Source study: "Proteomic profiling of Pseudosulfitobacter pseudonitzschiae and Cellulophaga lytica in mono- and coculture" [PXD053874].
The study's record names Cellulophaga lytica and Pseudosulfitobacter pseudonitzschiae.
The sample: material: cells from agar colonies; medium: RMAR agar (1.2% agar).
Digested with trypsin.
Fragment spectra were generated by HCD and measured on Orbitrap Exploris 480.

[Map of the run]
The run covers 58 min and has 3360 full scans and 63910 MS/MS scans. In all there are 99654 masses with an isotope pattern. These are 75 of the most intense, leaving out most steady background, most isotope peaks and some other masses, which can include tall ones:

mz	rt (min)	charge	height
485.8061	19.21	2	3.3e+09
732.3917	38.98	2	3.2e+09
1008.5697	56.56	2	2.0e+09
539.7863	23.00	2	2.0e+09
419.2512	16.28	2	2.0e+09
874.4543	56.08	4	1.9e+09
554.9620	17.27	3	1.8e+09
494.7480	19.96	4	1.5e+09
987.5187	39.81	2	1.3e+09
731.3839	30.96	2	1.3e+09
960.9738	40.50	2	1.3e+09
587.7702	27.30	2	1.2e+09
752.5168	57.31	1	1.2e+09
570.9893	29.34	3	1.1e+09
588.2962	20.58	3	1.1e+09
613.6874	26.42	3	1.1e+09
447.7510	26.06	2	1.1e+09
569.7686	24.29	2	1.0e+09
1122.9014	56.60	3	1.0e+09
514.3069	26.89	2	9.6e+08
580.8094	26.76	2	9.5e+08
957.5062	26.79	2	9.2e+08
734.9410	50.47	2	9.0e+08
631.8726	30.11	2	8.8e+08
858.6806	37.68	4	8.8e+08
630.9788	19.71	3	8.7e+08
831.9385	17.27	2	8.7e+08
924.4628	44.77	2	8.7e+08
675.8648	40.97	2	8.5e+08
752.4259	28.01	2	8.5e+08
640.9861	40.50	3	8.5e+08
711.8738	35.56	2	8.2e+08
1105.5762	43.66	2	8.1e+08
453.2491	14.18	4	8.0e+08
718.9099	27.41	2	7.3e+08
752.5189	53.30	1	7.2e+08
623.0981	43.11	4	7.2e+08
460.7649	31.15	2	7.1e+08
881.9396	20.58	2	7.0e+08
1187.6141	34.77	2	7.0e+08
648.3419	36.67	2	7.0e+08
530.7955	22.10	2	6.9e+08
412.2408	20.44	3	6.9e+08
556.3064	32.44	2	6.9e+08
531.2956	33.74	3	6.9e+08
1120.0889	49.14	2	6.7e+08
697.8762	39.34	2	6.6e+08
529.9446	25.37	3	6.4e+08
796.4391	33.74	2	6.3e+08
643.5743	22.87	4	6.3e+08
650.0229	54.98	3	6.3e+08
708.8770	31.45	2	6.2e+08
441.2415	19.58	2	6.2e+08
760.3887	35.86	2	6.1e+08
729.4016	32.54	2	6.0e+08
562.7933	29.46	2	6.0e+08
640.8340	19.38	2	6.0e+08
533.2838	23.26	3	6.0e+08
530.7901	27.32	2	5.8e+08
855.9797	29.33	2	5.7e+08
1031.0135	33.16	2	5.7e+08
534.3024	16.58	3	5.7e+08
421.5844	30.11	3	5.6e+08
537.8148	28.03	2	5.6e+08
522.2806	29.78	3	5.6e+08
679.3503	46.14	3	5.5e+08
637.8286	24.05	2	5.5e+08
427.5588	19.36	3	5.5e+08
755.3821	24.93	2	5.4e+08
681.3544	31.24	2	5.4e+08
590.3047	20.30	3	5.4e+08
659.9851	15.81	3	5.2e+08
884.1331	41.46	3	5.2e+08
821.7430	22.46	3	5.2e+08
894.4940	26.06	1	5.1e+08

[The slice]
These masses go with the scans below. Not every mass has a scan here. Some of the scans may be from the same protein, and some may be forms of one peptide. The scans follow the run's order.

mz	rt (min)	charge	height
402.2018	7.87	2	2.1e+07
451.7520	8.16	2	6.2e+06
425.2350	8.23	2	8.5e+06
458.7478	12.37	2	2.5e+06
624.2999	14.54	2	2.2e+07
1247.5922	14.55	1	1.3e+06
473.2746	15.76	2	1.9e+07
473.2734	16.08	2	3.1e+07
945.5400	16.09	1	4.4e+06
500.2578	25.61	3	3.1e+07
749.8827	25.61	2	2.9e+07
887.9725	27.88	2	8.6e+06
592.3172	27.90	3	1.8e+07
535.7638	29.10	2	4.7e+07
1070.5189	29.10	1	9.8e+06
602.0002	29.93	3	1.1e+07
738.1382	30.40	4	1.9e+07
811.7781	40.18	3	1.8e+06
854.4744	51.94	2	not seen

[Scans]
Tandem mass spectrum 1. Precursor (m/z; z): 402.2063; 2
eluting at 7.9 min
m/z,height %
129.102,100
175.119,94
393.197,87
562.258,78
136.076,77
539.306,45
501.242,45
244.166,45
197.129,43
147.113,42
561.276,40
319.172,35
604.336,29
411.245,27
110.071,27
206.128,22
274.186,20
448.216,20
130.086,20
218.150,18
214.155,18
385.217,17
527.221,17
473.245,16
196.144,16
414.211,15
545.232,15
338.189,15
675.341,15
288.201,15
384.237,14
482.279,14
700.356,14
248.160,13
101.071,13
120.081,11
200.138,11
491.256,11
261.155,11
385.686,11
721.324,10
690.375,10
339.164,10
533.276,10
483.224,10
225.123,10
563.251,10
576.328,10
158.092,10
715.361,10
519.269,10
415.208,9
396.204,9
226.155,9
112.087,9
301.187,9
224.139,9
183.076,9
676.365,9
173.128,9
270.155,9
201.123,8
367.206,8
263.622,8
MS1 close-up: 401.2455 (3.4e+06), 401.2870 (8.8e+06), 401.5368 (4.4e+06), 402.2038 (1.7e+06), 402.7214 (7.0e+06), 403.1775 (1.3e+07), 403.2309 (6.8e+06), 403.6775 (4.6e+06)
Fragment ions: 175.119 (y1), 319.172 (y3), 448.216 (y4), 562.258 (y5), 675.341 (y6), 158.092 (y1-NH3), 545.232 (y5-NH3), 224.139 (b2-H2O), 225.123 (b2-NH3), 339.164 (b3-NH3), 101.071 (a1), 214.155 (a2), 393.197 (prec-H2O²⁺), 112.087 (immonium R-NH3)
Proposed peptide: QLNEGSR - 0.99

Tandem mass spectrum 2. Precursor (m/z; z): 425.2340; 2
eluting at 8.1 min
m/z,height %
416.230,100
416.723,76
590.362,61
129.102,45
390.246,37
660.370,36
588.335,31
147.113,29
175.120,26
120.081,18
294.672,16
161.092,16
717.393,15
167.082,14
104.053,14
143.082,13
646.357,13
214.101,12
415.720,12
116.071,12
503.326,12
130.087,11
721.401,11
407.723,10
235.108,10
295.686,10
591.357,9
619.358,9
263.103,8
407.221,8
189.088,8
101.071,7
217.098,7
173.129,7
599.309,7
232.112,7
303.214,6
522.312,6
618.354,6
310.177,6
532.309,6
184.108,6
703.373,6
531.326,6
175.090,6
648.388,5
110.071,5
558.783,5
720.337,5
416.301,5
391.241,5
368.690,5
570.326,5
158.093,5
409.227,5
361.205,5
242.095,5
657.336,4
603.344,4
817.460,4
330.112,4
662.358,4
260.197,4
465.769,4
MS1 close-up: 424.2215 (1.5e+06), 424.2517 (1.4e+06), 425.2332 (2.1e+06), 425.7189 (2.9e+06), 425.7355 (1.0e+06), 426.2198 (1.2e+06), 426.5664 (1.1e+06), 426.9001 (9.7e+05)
Fragment ions: 175.120 (y1), 303.214 (y2), 390.246 (y3), 503.326 (y4), 590.362 (y5), 295.686 (y5²⁺), 721.401 (y6), 361.205 (y6²⁺), 158.093 (y1-NH3), 242.095 (b2-H2O), 330.112 (b3-NH3), 657.336 (b6-H2O), 101.071 (a1), 232.112 (a2), 416.230 (prec-H2O²⁺), 416.723 (prec-NH3²⁺), 104.053 (immonium M)
Proposed peptide: QMSISKR - 0.99
Probably mixed in: MADDLKR (2+, m/z 424.72): 416.301 (y3), 531.326 (y4), 646.357 (y5), 717.393 (y6)

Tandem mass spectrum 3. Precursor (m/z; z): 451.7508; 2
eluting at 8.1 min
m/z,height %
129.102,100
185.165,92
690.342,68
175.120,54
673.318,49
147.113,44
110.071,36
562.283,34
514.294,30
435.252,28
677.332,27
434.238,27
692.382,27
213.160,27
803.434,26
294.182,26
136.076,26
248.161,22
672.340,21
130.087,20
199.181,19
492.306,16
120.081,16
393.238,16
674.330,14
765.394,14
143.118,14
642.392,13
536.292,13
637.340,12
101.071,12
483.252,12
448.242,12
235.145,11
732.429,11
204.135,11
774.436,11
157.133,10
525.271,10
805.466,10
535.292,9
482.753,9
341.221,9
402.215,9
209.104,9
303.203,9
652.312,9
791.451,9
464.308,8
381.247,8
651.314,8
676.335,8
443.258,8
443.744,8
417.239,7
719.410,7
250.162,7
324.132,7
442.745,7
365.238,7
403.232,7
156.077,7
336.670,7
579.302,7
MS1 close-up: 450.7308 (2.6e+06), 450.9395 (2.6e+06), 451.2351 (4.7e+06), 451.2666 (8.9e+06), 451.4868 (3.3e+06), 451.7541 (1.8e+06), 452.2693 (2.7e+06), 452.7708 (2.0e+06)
Fragment ions: 147.113 (y1), 248.161 (y2), 448.242 (y4), 562.283 (y5), 690.342 (y6), 803.434 (y7), 402.215 (y7²⁺), 213.160 (b2), 341.221 (b3), 129.102 (y1-H2O), 130.087 (y1-NH3), 673.318 (y6-NH3), 336.670 (y6-H2O²⁺), 185.165 (a2), 442.745 (prec-H2O²⁺), 101.071 (immonium Q)
Proposed peptide: VLQNAETK - 0.99
Probably mixed in: RHVVKGDGDTTTTMGVK (4+, m/z 451.24): 303.203 (y3), 393.238 (b3), 492.306 (b4), 535.292 (y5)

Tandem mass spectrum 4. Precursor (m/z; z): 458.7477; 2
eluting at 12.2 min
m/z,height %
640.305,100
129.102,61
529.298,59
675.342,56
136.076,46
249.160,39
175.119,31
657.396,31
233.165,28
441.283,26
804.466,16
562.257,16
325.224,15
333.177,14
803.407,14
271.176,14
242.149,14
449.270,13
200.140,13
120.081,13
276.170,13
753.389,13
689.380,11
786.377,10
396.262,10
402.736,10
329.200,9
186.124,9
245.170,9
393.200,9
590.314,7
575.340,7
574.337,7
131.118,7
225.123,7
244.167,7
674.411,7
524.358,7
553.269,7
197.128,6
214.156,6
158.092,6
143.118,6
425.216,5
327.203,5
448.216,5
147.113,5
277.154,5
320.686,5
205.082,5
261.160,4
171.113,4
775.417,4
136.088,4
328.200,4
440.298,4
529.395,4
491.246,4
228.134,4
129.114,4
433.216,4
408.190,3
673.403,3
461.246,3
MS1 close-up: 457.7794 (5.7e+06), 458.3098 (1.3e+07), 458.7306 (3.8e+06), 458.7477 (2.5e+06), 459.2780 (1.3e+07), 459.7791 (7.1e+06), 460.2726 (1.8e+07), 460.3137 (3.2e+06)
Compared with scan 1, the neutral mass is about 113.08 Da heavier. The peaks in common include scan 1's y1, y4, y5 and y6.
Fragment ions: 175.119 (y1), 448.216 (y4), 562.257 (y5), 675.342 (y6), 803.407 (y7), 242.149 (b2), 158.092 (y1-NH3), 786.377 (y7-NH3), 393.200 (y7-H2O²⁺), 225.123 (b2-NH3), 214.156 (a2), 129.114 (immonium R)
Proposed peptide: IQLNEGSR - 0.99
Probably mixed in: IFKPVKAD (2+, m/z 459.28): 205.082 (y2), 261.160 (b2), 333.177 (y3), 529.298 (y5), 657.396 (y6), 804.466 (y7)

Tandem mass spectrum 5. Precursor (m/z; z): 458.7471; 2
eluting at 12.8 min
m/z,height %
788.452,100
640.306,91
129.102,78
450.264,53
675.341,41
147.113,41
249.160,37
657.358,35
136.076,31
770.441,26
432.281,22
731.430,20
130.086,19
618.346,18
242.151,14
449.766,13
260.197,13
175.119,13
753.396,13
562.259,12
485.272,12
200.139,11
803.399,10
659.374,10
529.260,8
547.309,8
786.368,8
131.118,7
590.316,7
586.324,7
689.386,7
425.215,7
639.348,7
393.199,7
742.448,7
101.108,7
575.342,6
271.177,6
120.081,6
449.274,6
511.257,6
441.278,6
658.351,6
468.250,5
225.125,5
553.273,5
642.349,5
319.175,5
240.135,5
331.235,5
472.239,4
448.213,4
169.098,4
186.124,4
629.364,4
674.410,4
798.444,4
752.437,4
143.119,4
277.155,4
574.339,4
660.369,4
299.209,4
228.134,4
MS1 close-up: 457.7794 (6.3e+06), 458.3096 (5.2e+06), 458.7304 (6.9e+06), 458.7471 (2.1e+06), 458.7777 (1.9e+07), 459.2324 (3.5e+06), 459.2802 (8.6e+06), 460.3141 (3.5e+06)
The same precursor as scan 4. The peaks in common include that scan's b2, y1, y4, y5, y6 and y7.
Fragment ions: 175.119 (y1), 319.175 (y3), 448.213 (y4), 562.259 (y5), 675.341 (y6), 803.399 (y7), 242.151 (b2), 786.368 (y7-NH3), 393.199 (y7-H2O²⁺), 225.125 (b2-NH3)
Proposed peptide: IQLNEGSR - 0.90
Probably mixed in: KGLADTALK (2+, m/z 458.78): 147.113 (y1), 186.124 (b2), 260.197 (y2), 299.209 (b3), 331.235 (y3), 432.281 (y4), 485.272 (b5), 547.309 (y5), 586.324 (b6), 618.346 (y6), 657.358 (b7), 731.430 (y7), 770.441 (b8), 788.452 (y8)

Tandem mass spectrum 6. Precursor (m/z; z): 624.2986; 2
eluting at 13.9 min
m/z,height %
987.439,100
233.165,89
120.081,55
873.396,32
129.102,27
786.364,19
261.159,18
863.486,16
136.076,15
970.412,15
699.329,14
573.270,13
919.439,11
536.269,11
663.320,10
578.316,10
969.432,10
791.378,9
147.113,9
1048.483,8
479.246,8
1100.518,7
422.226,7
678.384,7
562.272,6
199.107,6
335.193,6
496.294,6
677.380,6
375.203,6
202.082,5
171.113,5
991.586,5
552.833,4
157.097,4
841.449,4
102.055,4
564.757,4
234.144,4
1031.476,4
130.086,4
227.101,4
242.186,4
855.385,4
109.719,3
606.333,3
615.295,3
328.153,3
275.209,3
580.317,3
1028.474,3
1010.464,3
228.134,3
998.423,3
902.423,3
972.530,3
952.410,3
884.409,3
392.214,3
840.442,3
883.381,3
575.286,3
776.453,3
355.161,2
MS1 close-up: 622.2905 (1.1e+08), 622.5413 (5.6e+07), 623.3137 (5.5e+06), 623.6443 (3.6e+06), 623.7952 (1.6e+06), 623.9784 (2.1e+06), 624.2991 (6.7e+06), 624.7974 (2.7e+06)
Fragment ions: 147.113 (y1), 234.144 (y2), 335.193 (y3), 422.226 (y4), 536.269 (y5), 699.329 (y6), 786.364 (y7), 873.396 (y8), 987.439 (y9), 1100.518 (y10), 261.159 (b2), 375.203 (b3), 129.102 (y1-H2O), 130.086 (y1-NH3), 855.385 (y8-H2O), 969.432 (y9-H2O), 970.412 (y9-NH3), 233.165 (a2), 615.295 (prec-H2O²⁺), 202.082 (int. NS), 228.134 (int. IN), 120.081 (immonium F), 136.076 (immonium Y)
Proposed peptide: FINSSYNSTSK - 0.99
Probably mixed in: VGEPKNEDGTYVVSGSTK (3+, m/z 622.98): 157.097 (b2), 392.214 (y4), 479.246 (y5), 578.316 (y6), 677.380 (y7), 840.442 (y8)

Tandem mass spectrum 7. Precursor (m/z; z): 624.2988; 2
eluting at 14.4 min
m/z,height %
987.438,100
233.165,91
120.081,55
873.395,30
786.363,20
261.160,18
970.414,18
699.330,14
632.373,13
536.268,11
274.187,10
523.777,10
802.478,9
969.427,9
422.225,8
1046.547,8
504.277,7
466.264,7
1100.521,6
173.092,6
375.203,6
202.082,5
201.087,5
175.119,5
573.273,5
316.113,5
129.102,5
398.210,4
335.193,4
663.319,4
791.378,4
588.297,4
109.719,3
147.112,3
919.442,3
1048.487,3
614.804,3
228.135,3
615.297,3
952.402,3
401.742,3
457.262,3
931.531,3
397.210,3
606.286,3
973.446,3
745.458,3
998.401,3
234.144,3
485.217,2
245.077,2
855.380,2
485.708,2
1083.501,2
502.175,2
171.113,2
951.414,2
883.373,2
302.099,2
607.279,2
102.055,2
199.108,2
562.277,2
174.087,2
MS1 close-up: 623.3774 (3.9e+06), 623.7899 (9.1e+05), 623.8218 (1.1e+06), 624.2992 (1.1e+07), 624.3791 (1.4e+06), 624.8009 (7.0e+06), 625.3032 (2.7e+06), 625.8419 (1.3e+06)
Same precursor as scan 6. The peaks in common include scan 6's y3, y4, y5, y6, y7, y8, y9 and y10.
Fragment ions: 147.112 (y1), 234.144 (y2), 335.193 (y3), 422.225 (y4), 536.268 (y5), 699.330 (y6), 786.363 (y7), 873.395 (y8), 987.438 (y9), 1100.521 (y10), 261.160 (b2), 375.203 (b3), 129.102 (y1-H2O), 855.380 (y8-H2O), 969.427 (y9-H2O), 970.414 (y9-NH3), 485.217 (y9-H2O²⁺), 485.708 (y9-NH3²⁺), 1083.501 (y10-NH3), 233.165 (a2), 615.297 (prec-H2O²⁺), 174.087 (int. NS-CO), 202.082 (int. NS), 228.135 (int. IN), 120.081 (immonium F)
Proposed peptide: FINSSYNSTSK - 0.99

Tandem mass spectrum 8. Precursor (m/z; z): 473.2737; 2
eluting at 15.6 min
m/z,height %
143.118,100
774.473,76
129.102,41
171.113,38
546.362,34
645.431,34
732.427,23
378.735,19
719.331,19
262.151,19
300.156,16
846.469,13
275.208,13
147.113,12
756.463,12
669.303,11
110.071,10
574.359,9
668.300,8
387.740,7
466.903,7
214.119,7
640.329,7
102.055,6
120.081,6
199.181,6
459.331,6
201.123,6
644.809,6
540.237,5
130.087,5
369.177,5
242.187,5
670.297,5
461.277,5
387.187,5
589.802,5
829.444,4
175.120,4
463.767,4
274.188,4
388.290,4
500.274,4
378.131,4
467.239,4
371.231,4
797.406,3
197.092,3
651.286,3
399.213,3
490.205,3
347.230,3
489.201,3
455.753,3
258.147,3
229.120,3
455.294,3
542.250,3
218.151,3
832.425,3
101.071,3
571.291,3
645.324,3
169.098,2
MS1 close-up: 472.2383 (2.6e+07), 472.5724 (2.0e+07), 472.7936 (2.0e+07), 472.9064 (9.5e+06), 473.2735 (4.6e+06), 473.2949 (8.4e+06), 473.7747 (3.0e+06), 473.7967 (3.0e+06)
Fragment ions: 147.113 (y1), 347.230 (y3), 461.277 (y4), 574.359 (y5), 732.427 (y7), 846.469 (y8), 214.119 (b2), 129.102 (y1-H2O), 130.087 (y1-NH3), 242.187 (y2-H2O), 829.444 (y8-NH3), 197.092 (b2-NH3)
Proposed peptide: VNSAINSLK - 0.90

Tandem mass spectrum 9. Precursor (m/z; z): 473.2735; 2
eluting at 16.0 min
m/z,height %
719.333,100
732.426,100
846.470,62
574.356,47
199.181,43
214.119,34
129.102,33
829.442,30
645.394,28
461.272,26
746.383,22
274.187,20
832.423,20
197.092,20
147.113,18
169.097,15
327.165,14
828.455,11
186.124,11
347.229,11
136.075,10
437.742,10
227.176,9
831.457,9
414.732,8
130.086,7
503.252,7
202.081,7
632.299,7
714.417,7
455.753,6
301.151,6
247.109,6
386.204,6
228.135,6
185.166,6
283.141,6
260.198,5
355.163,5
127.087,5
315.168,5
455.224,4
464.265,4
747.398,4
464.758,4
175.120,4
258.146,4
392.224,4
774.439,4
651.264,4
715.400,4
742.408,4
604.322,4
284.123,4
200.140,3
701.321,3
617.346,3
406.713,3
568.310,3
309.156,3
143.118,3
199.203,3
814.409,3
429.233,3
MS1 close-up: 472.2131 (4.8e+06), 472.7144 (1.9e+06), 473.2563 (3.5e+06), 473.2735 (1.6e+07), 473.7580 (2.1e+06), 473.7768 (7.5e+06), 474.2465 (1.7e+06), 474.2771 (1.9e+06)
The same precursor as scan 8 and at about the same time. Recurring here: that scan's b2, y1, y3, y4, y5, y7 and y8.
Fragment ions: 147.113 (y1), 260.198 (y2), 347.229 (y3), 461.272 (y4), 574.356 (y5), 645.394 (y6), 732.426 (y7), 846.470 (y8), 214.119 (b2), 301.151 (b3), 129.102 (y1-H2O), 130.086 (y1-NH3), 714.417 (y7-H2O), 715.400 (y7-NH3), 828.455 (y8-H2O), 829.442 (y8-NH3), 414.732 (y8-H2O²⁺), 197.092 (b2-NH3), 283.141 (b3-H2O), 284.123 (b3-NH3), 355.163 (b4-NH3), 186.124 (a2), 464.265 (prec-H2O²⁺), 464.758 (prec-NH3²⁺), 200.140 (int. IN-CO), 202.081 (int. NS), 228.135 (int. IN), 315.168 (int. INS), 386.204 (int. NSAI)
Proposed peptide: VNSAINSLK - 0.99

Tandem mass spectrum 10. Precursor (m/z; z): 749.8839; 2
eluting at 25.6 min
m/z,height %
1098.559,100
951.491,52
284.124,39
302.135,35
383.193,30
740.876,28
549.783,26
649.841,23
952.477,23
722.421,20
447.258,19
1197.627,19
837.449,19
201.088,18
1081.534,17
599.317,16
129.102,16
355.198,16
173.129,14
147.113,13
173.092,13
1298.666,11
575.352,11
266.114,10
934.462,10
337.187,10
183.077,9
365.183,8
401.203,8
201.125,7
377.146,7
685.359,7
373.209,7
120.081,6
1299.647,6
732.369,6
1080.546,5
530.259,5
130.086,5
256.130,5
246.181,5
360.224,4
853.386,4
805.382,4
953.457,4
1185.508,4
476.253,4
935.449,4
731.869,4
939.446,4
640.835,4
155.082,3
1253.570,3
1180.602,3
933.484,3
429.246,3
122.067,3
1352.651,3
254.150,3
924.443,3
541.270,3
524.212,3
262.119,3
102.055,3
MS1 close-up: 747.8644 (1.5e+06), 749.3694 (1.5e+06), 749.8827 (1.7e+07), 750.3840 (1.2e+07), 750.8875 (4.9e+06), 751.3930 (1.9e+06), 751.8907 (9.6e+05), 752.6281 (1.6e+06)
Fragment ions: 147.113 (y1), 246.181 (y2), 360.224 (y3), 447.258 (y4), 575.352 (y5), 722.421 (y6), 837.449 (y7), 951.491 (y8), 476.253 (y8²⁺), 1098.559 (y9), 549.783 (y9²⁺), 1197.627 (y10), 599.317 (y10²⁺), 1298.666 (y11), 649.841 (y11²⁺), 685.359 (y12²⁺), 201.088 (b2), 302.135 (b3), 401.203 (b4), 1253.570 (b11), 1352.651 (b12), 129.102 (y1-H2O), 130.086 (y1-NH3), 429.246 (y4-H2O), 933.484 (y8-H2O), 934.462 (y8-NH3), 1080.546 (y9-H2O), 1081.534 (y9-NH3), 541.270 (y9-NH3²⁺), 1180.602 (y10-NH3), 640.835 (y11-H2O²⁺), 183.077 (b2-H2O), 284.124 (b3-H2O), 383.193 (b4-H2O), 530.259 (b5-H2O), 102.055 (a1), 173.092 (a2), 373.209 (a4), 740.876 (prec-H2O²⁺), 173.129 (int. TV-CO), 201.125 (int. TV), 262.119 (int. FN), 377.146 (int. FND), 524.212 (int. FNDF), 120.081 (immonium F)
Proposed peptide: EATVFNDFKSNVK - 0.99

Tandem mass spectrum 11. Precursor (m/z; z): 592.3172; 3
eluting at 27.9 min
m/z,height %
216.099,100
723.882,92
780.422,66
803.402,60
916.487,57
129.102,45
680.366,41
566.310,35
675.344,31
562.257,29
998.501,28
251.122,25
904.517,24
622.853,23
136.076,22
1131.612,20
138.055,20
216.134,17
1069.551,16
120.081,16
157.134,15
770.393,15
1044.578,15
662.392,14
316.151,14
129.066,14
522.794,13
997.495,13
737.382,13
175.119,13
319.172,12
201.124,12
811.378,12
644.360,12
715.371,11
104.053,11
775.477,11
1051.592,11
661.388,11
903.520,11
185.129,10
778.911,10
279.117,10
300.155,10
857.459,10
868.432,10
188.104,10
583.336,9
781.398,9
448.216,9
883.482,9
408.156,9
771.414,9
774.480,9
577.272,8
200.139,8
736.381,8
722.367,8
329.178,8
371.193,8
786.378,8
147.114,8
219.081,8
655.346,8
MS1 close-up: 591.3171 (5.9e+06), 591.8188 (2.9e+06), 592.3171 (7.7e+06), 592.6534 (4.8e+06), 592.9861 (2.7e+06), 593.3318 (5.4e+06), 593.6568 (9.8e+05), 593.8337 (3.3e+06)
Compared with scan 4, this peptide measures about 858.45 Da heavier. The peaks in common include that scan's y1, y4, y5, y6 and y7.
Fragment ions: 175.119 (y1), 319.172 (y3), 448.216 (y4), 562.257 (y5), 675.344 (y6), 803.402 (y7), 916.487 (y8), 1044.578 (y9), 522.794 (y9²⁺), 1131.612 (y10), 566.310 (y10²⁺), 622.853 (y11²⁺), 680.366 (y12²⁺), 723.882 (y13²⁺), 780.422 (y14²⁺), 216.099 (b2), 329.178 (b3), 786.378 (y7-NH3), 715.371 (y13-NH3²⁺), 771.414 (y14-H2O²⁺), 188.104 (a2), 201.124 (int. LS), 216.134 (int. SK), 316.151 (int. LSD)
Proposed peptide: TNLSDLSKIQLNEGSR - 0.99

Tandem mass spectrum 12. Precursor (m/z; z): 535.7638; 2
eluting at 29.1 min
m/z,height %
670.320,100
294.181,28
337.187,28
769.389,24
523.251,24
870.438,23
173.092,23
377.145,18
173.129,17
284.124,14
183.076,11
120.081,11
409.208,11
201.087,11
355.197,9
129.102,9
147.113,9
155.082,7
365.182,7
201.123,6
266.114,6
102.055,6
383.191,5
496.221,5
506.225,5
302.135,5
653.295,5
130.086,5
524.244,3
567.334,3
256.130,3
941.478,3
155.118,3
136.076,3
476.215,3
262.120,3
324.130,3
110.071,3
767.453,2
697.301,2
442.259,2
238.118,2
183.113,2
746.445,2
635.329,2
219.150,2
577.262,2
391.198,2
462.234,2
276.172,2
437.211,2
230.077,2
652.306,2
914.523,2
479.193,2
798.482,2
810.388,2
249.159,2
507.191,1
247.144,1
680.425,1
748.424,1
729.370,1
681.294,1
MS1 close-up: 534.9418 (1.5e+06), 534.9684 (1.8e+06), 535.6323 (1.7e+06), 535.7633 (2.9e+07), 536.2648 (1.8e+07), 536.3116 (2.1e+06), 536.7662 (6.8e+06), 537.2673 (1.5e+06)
Compared with scan 10, the neutral mass is about 428.24 Da lighter. Shared peaks include scan 10's b2, b3 and y1. Moved by the same mass: scan 10's y6 to 294.181 (y2 here), y7 to 409.208 (y3 here), y8 to 523.251 (y4 here), y9 to 670.320 (y5 here), y10 to 769.389 (y6 here).
Fragment ions: 147.113 (y1), 294.181 (y2), 409.208 (y3), 523.251 (y4), 670.320 (y5), 769.389 (y6), 870.438 (y7), 941.478 (y8), 201.087 (b2), 302.135 (b3), 129.102 (y1-H2O), 130.086 (y1-NH3), 276.172 (y2-H2O), 391.198 (y3-H2O), 506.225 (y4-NH3), 652.306 (y5-H2O), 653.295 (y5-NH3), 462.234 (y8-H2O²⁺), 183.076 (b2-H2O), 284.124 (b3-H2O), 383.191 (b4-H2O), 102.055 (a1), 173.092 (a2), 173.129 (int. TV-CO), 183.113 (int. TV-H2O), 201.123 (int. TV), 219.150 (int. VF-CO), 230.077 (int. ND), 247.144 (int. VF), 262.120 (int. FN), 377.145 (int. FND), 476.215 (int. VFND), 120.081 (immonium F)
Proposed peptide: EATVFNDFK - 0.99
Probably mixed in: GVFSIAALHR (2+, m/z 535.81): 567.334 (y5), 680.425 (y6), 767.453 (y7), 914.523 (y8)

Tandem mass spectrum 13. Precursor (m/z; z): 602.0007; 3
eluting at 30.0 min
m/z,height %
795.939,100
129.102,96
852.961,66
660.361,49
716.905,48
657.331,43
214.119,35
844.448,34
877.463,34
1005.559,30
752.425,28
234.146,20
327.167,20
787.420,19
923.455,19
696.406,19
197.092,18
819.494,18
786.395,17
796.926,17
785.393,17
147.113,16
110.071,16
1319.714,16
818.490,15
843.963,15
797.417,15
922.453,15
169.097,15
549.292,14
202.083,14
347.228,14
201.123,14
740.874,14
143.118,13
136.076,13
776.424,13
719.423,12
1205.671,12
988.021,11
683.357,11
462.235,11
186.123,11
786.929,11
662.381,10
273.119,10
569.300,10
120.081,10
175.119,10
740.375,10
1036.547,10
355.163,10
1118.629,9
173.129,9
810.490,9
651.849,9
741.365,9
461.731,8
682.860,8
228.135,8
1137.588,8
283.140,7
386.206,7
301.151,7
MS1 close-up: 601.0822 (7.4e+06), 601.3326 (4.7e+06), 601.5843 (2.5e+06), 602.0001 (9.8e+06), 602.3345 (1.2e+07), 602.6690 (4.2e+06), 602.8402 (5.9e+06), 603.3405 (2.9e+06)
Against scan 8, this peptide measures about 858.45 Da heavier. Recurring here: scan 8's b2 and y1. Moved by the same mass: that scan's y3 to 1205.671 (y11 here), y4 to 1319.714 (y12 here).
Fragment ions: 147.113 (y1), 234.146 (y2), 347.228 (y3), 549.292 (y5), 662.381 (y6), 776.424 (y7), 877.463 (y8), 1005.559 (y9), 1118.629 (y10), 1205.671 (y11), 1319.714 (y12), 660.361 (y12²⁺), 716.905 (y13²⁺), 752.425 (y14²⁺), 795.939 (y15²⁺), 852.961 (y16²⁺), 214.119 (b2), 301.151 (b3), 129.102 (y1-H2O), 651.849 (y12-NH3²⁺), 786.929 (y15-H2O²⁺), 787.420 (y15-NH3²⁺), 843.963 (y16-H2O²⁺), 844.448 (y16-NH3²⁺), 197.092 (b2-NH3), 283.140 (b3-H2O), 355.163 (b4-NH3), 186.123 (a2), 202.083 (int. NS), 228.135 (int. IN), 273.119 (int. NSA), 386.206 (int. NSAI)
Proposed peptide: VNSAINSLKTNLSDLSK - 0.99
Probably mixed in: LSVKPNGILDNLTLHQPNEAAR (4+, m/z 600.83): 175.119 (y1), 201.123 (b2), 657.331 (y6), 696.406 (b7), 785.393 (y7), 922.453 (y8)

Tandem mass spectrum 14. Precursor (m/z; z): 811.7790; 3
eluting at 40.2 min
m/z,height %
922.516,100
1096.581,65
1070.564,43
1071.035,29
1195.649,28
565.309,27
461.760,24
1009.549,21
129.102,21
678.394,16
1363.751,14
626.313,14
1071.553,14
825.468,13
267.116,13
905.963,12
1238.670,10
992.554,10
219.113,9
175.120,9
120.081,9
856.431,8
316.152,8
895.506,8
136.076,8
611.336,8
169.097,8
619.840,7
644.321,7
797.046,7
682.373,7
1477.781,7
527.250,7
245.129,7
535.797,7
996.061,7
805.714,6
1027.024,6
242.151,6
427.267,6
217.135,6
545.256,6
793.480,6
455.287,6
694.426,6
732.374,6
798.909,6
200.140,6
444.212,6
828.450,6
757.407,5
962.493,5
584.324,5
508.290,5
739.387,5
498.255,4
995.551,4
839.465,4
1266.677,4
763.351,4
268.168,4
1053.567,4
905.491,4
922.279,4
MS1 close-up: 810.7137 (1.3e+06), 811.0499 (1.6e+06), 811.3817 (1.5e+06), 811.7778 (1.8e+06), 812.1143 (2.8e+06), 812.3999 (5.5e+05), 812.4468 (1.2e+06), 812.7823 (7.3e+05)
Fragment ions: no ion series assigned
Proposed peptide: none found

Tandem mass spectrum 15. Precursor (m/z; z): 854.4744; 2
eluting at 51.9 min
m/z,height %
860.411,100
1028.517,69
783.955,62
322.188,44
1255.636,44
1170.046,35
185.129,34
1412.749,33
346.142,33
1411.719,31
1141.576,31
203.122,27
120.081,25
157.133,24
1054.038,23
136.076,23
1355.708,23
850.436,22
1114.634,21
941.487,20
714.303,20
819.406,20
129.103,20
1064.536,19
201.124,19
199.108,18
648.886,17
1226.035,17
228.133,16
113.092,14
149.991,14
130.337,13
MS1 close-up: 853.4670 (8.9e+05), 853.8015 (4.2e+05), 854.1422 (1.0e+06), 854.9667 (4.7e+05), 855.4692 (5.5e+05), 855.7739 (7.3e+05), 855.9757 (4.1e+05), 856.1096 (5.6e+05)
Fragment ions: no ion series assigned
Proposed peptide: no reliable match

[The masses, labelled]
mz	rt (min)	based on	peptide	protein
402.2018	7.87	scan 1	QLNEGSR	Chemotaxis methyl-accepting receptor HlyB-like 4HB MCP domain-containing protein (F0RDL5)
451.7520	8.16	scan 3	VLQNAETK	Chemotaxis methyl-accepting receptor HlyB-like 4HB MCP domain-containing protein (F0RDL5)
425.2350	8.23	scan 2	QMSISKR	Chemotaxis methyl-accepting receptor HlyB-like 4HB MCP domain-containing protein (F0RDL5)
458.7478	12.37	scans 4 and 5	IQLNEGSR	Chemotaxis methyl-accepting receptor HlyB-like 4HB MCP domain-containing protein (F0RDL5)
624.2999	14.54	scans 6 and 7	FINSSYNSTSK	Chemotaxis methyl-accepting receptor HlyB-like 4HB MCP domain-containing protein (F0RDL5)
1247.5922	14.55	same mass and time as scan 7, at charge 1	FINSSYNSTSK	Chemotaxis methyl-accepting receptor HlyB-like 4HB MCP domain-containing protein (F0RDL5)
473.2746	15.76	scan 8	VNSAINSLK	Chemotaxis methyl-accepting receptor HlyB-like 4HB MCP domain-containing protein (F0RDL5)
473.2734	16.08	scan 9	VNSAINSLK	Chemotaxis methyl-accepting receptor HlyB-like 4HB MCP domain-containing protein (F0RDL5)
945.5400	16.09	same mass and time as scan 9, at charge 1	VNSAINSLK	Chemotaxis methyl-accepting receptor HlyB-like 4HB MCP domain-containing protein (F0RDL5)
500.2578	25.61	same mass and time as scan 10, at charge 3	EATVFNDFKSNVK	Chemotaxis methyl-accepting receptor HlyB-like 4HB MCP domain-containing protein (F0RDL5)
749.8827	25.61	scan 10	EATVFNDFKSNVK	Chemotaxis methyl-accepting receptor HlyB-like 4HB MCP domain-containing protein (F0RDL5)
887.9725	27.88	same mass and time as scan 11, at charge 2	TNLSDLSKIQLNEGSR	Chemotaxis methyl-accepting receptor HlyB-like 4HB MCP domain-containing protein (F0RDL5)
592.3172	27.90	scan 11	TNLSDLSKIQLNEGSR	Chemotaxis methyl-accepting receptor HlyB-like 4HB MCP domain-containing protein (F0RDL5)
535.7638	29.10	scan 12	EATVFNDFK	Chemotaxis methyl-accepting receptor HlyB-like 4HB MCP domain-containing protein (F0RDL5)
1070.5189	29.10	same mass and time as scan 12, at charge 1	EATVFNDFK	Chemotaxis methyl-accepting receptor HlyB-like 4HB MCP domain-containing protein (F0RDL5)
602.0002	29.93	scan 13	VNSAINSLKTNLSDLSK	Chemotaxis methyl-accepting receptor HlyB-like 4HB MCP domain-containing protein (F0RDL5)
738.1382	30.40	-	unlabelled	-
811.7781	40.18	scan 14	unlabelled	-
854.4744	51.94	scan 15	unlabelled	-

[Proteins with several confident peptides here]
- Scans 1, 2, 3, 4, 5, 6, 7, 8, 9, 10, 11, 12 and 13: 10 peptides of Chemotaxis methyl-accepting receptor HlyB-like 4HB MCP domain-containing protein (Celly_0932, F0RDL5). These scans cover residues 101-164 of its 199 residues.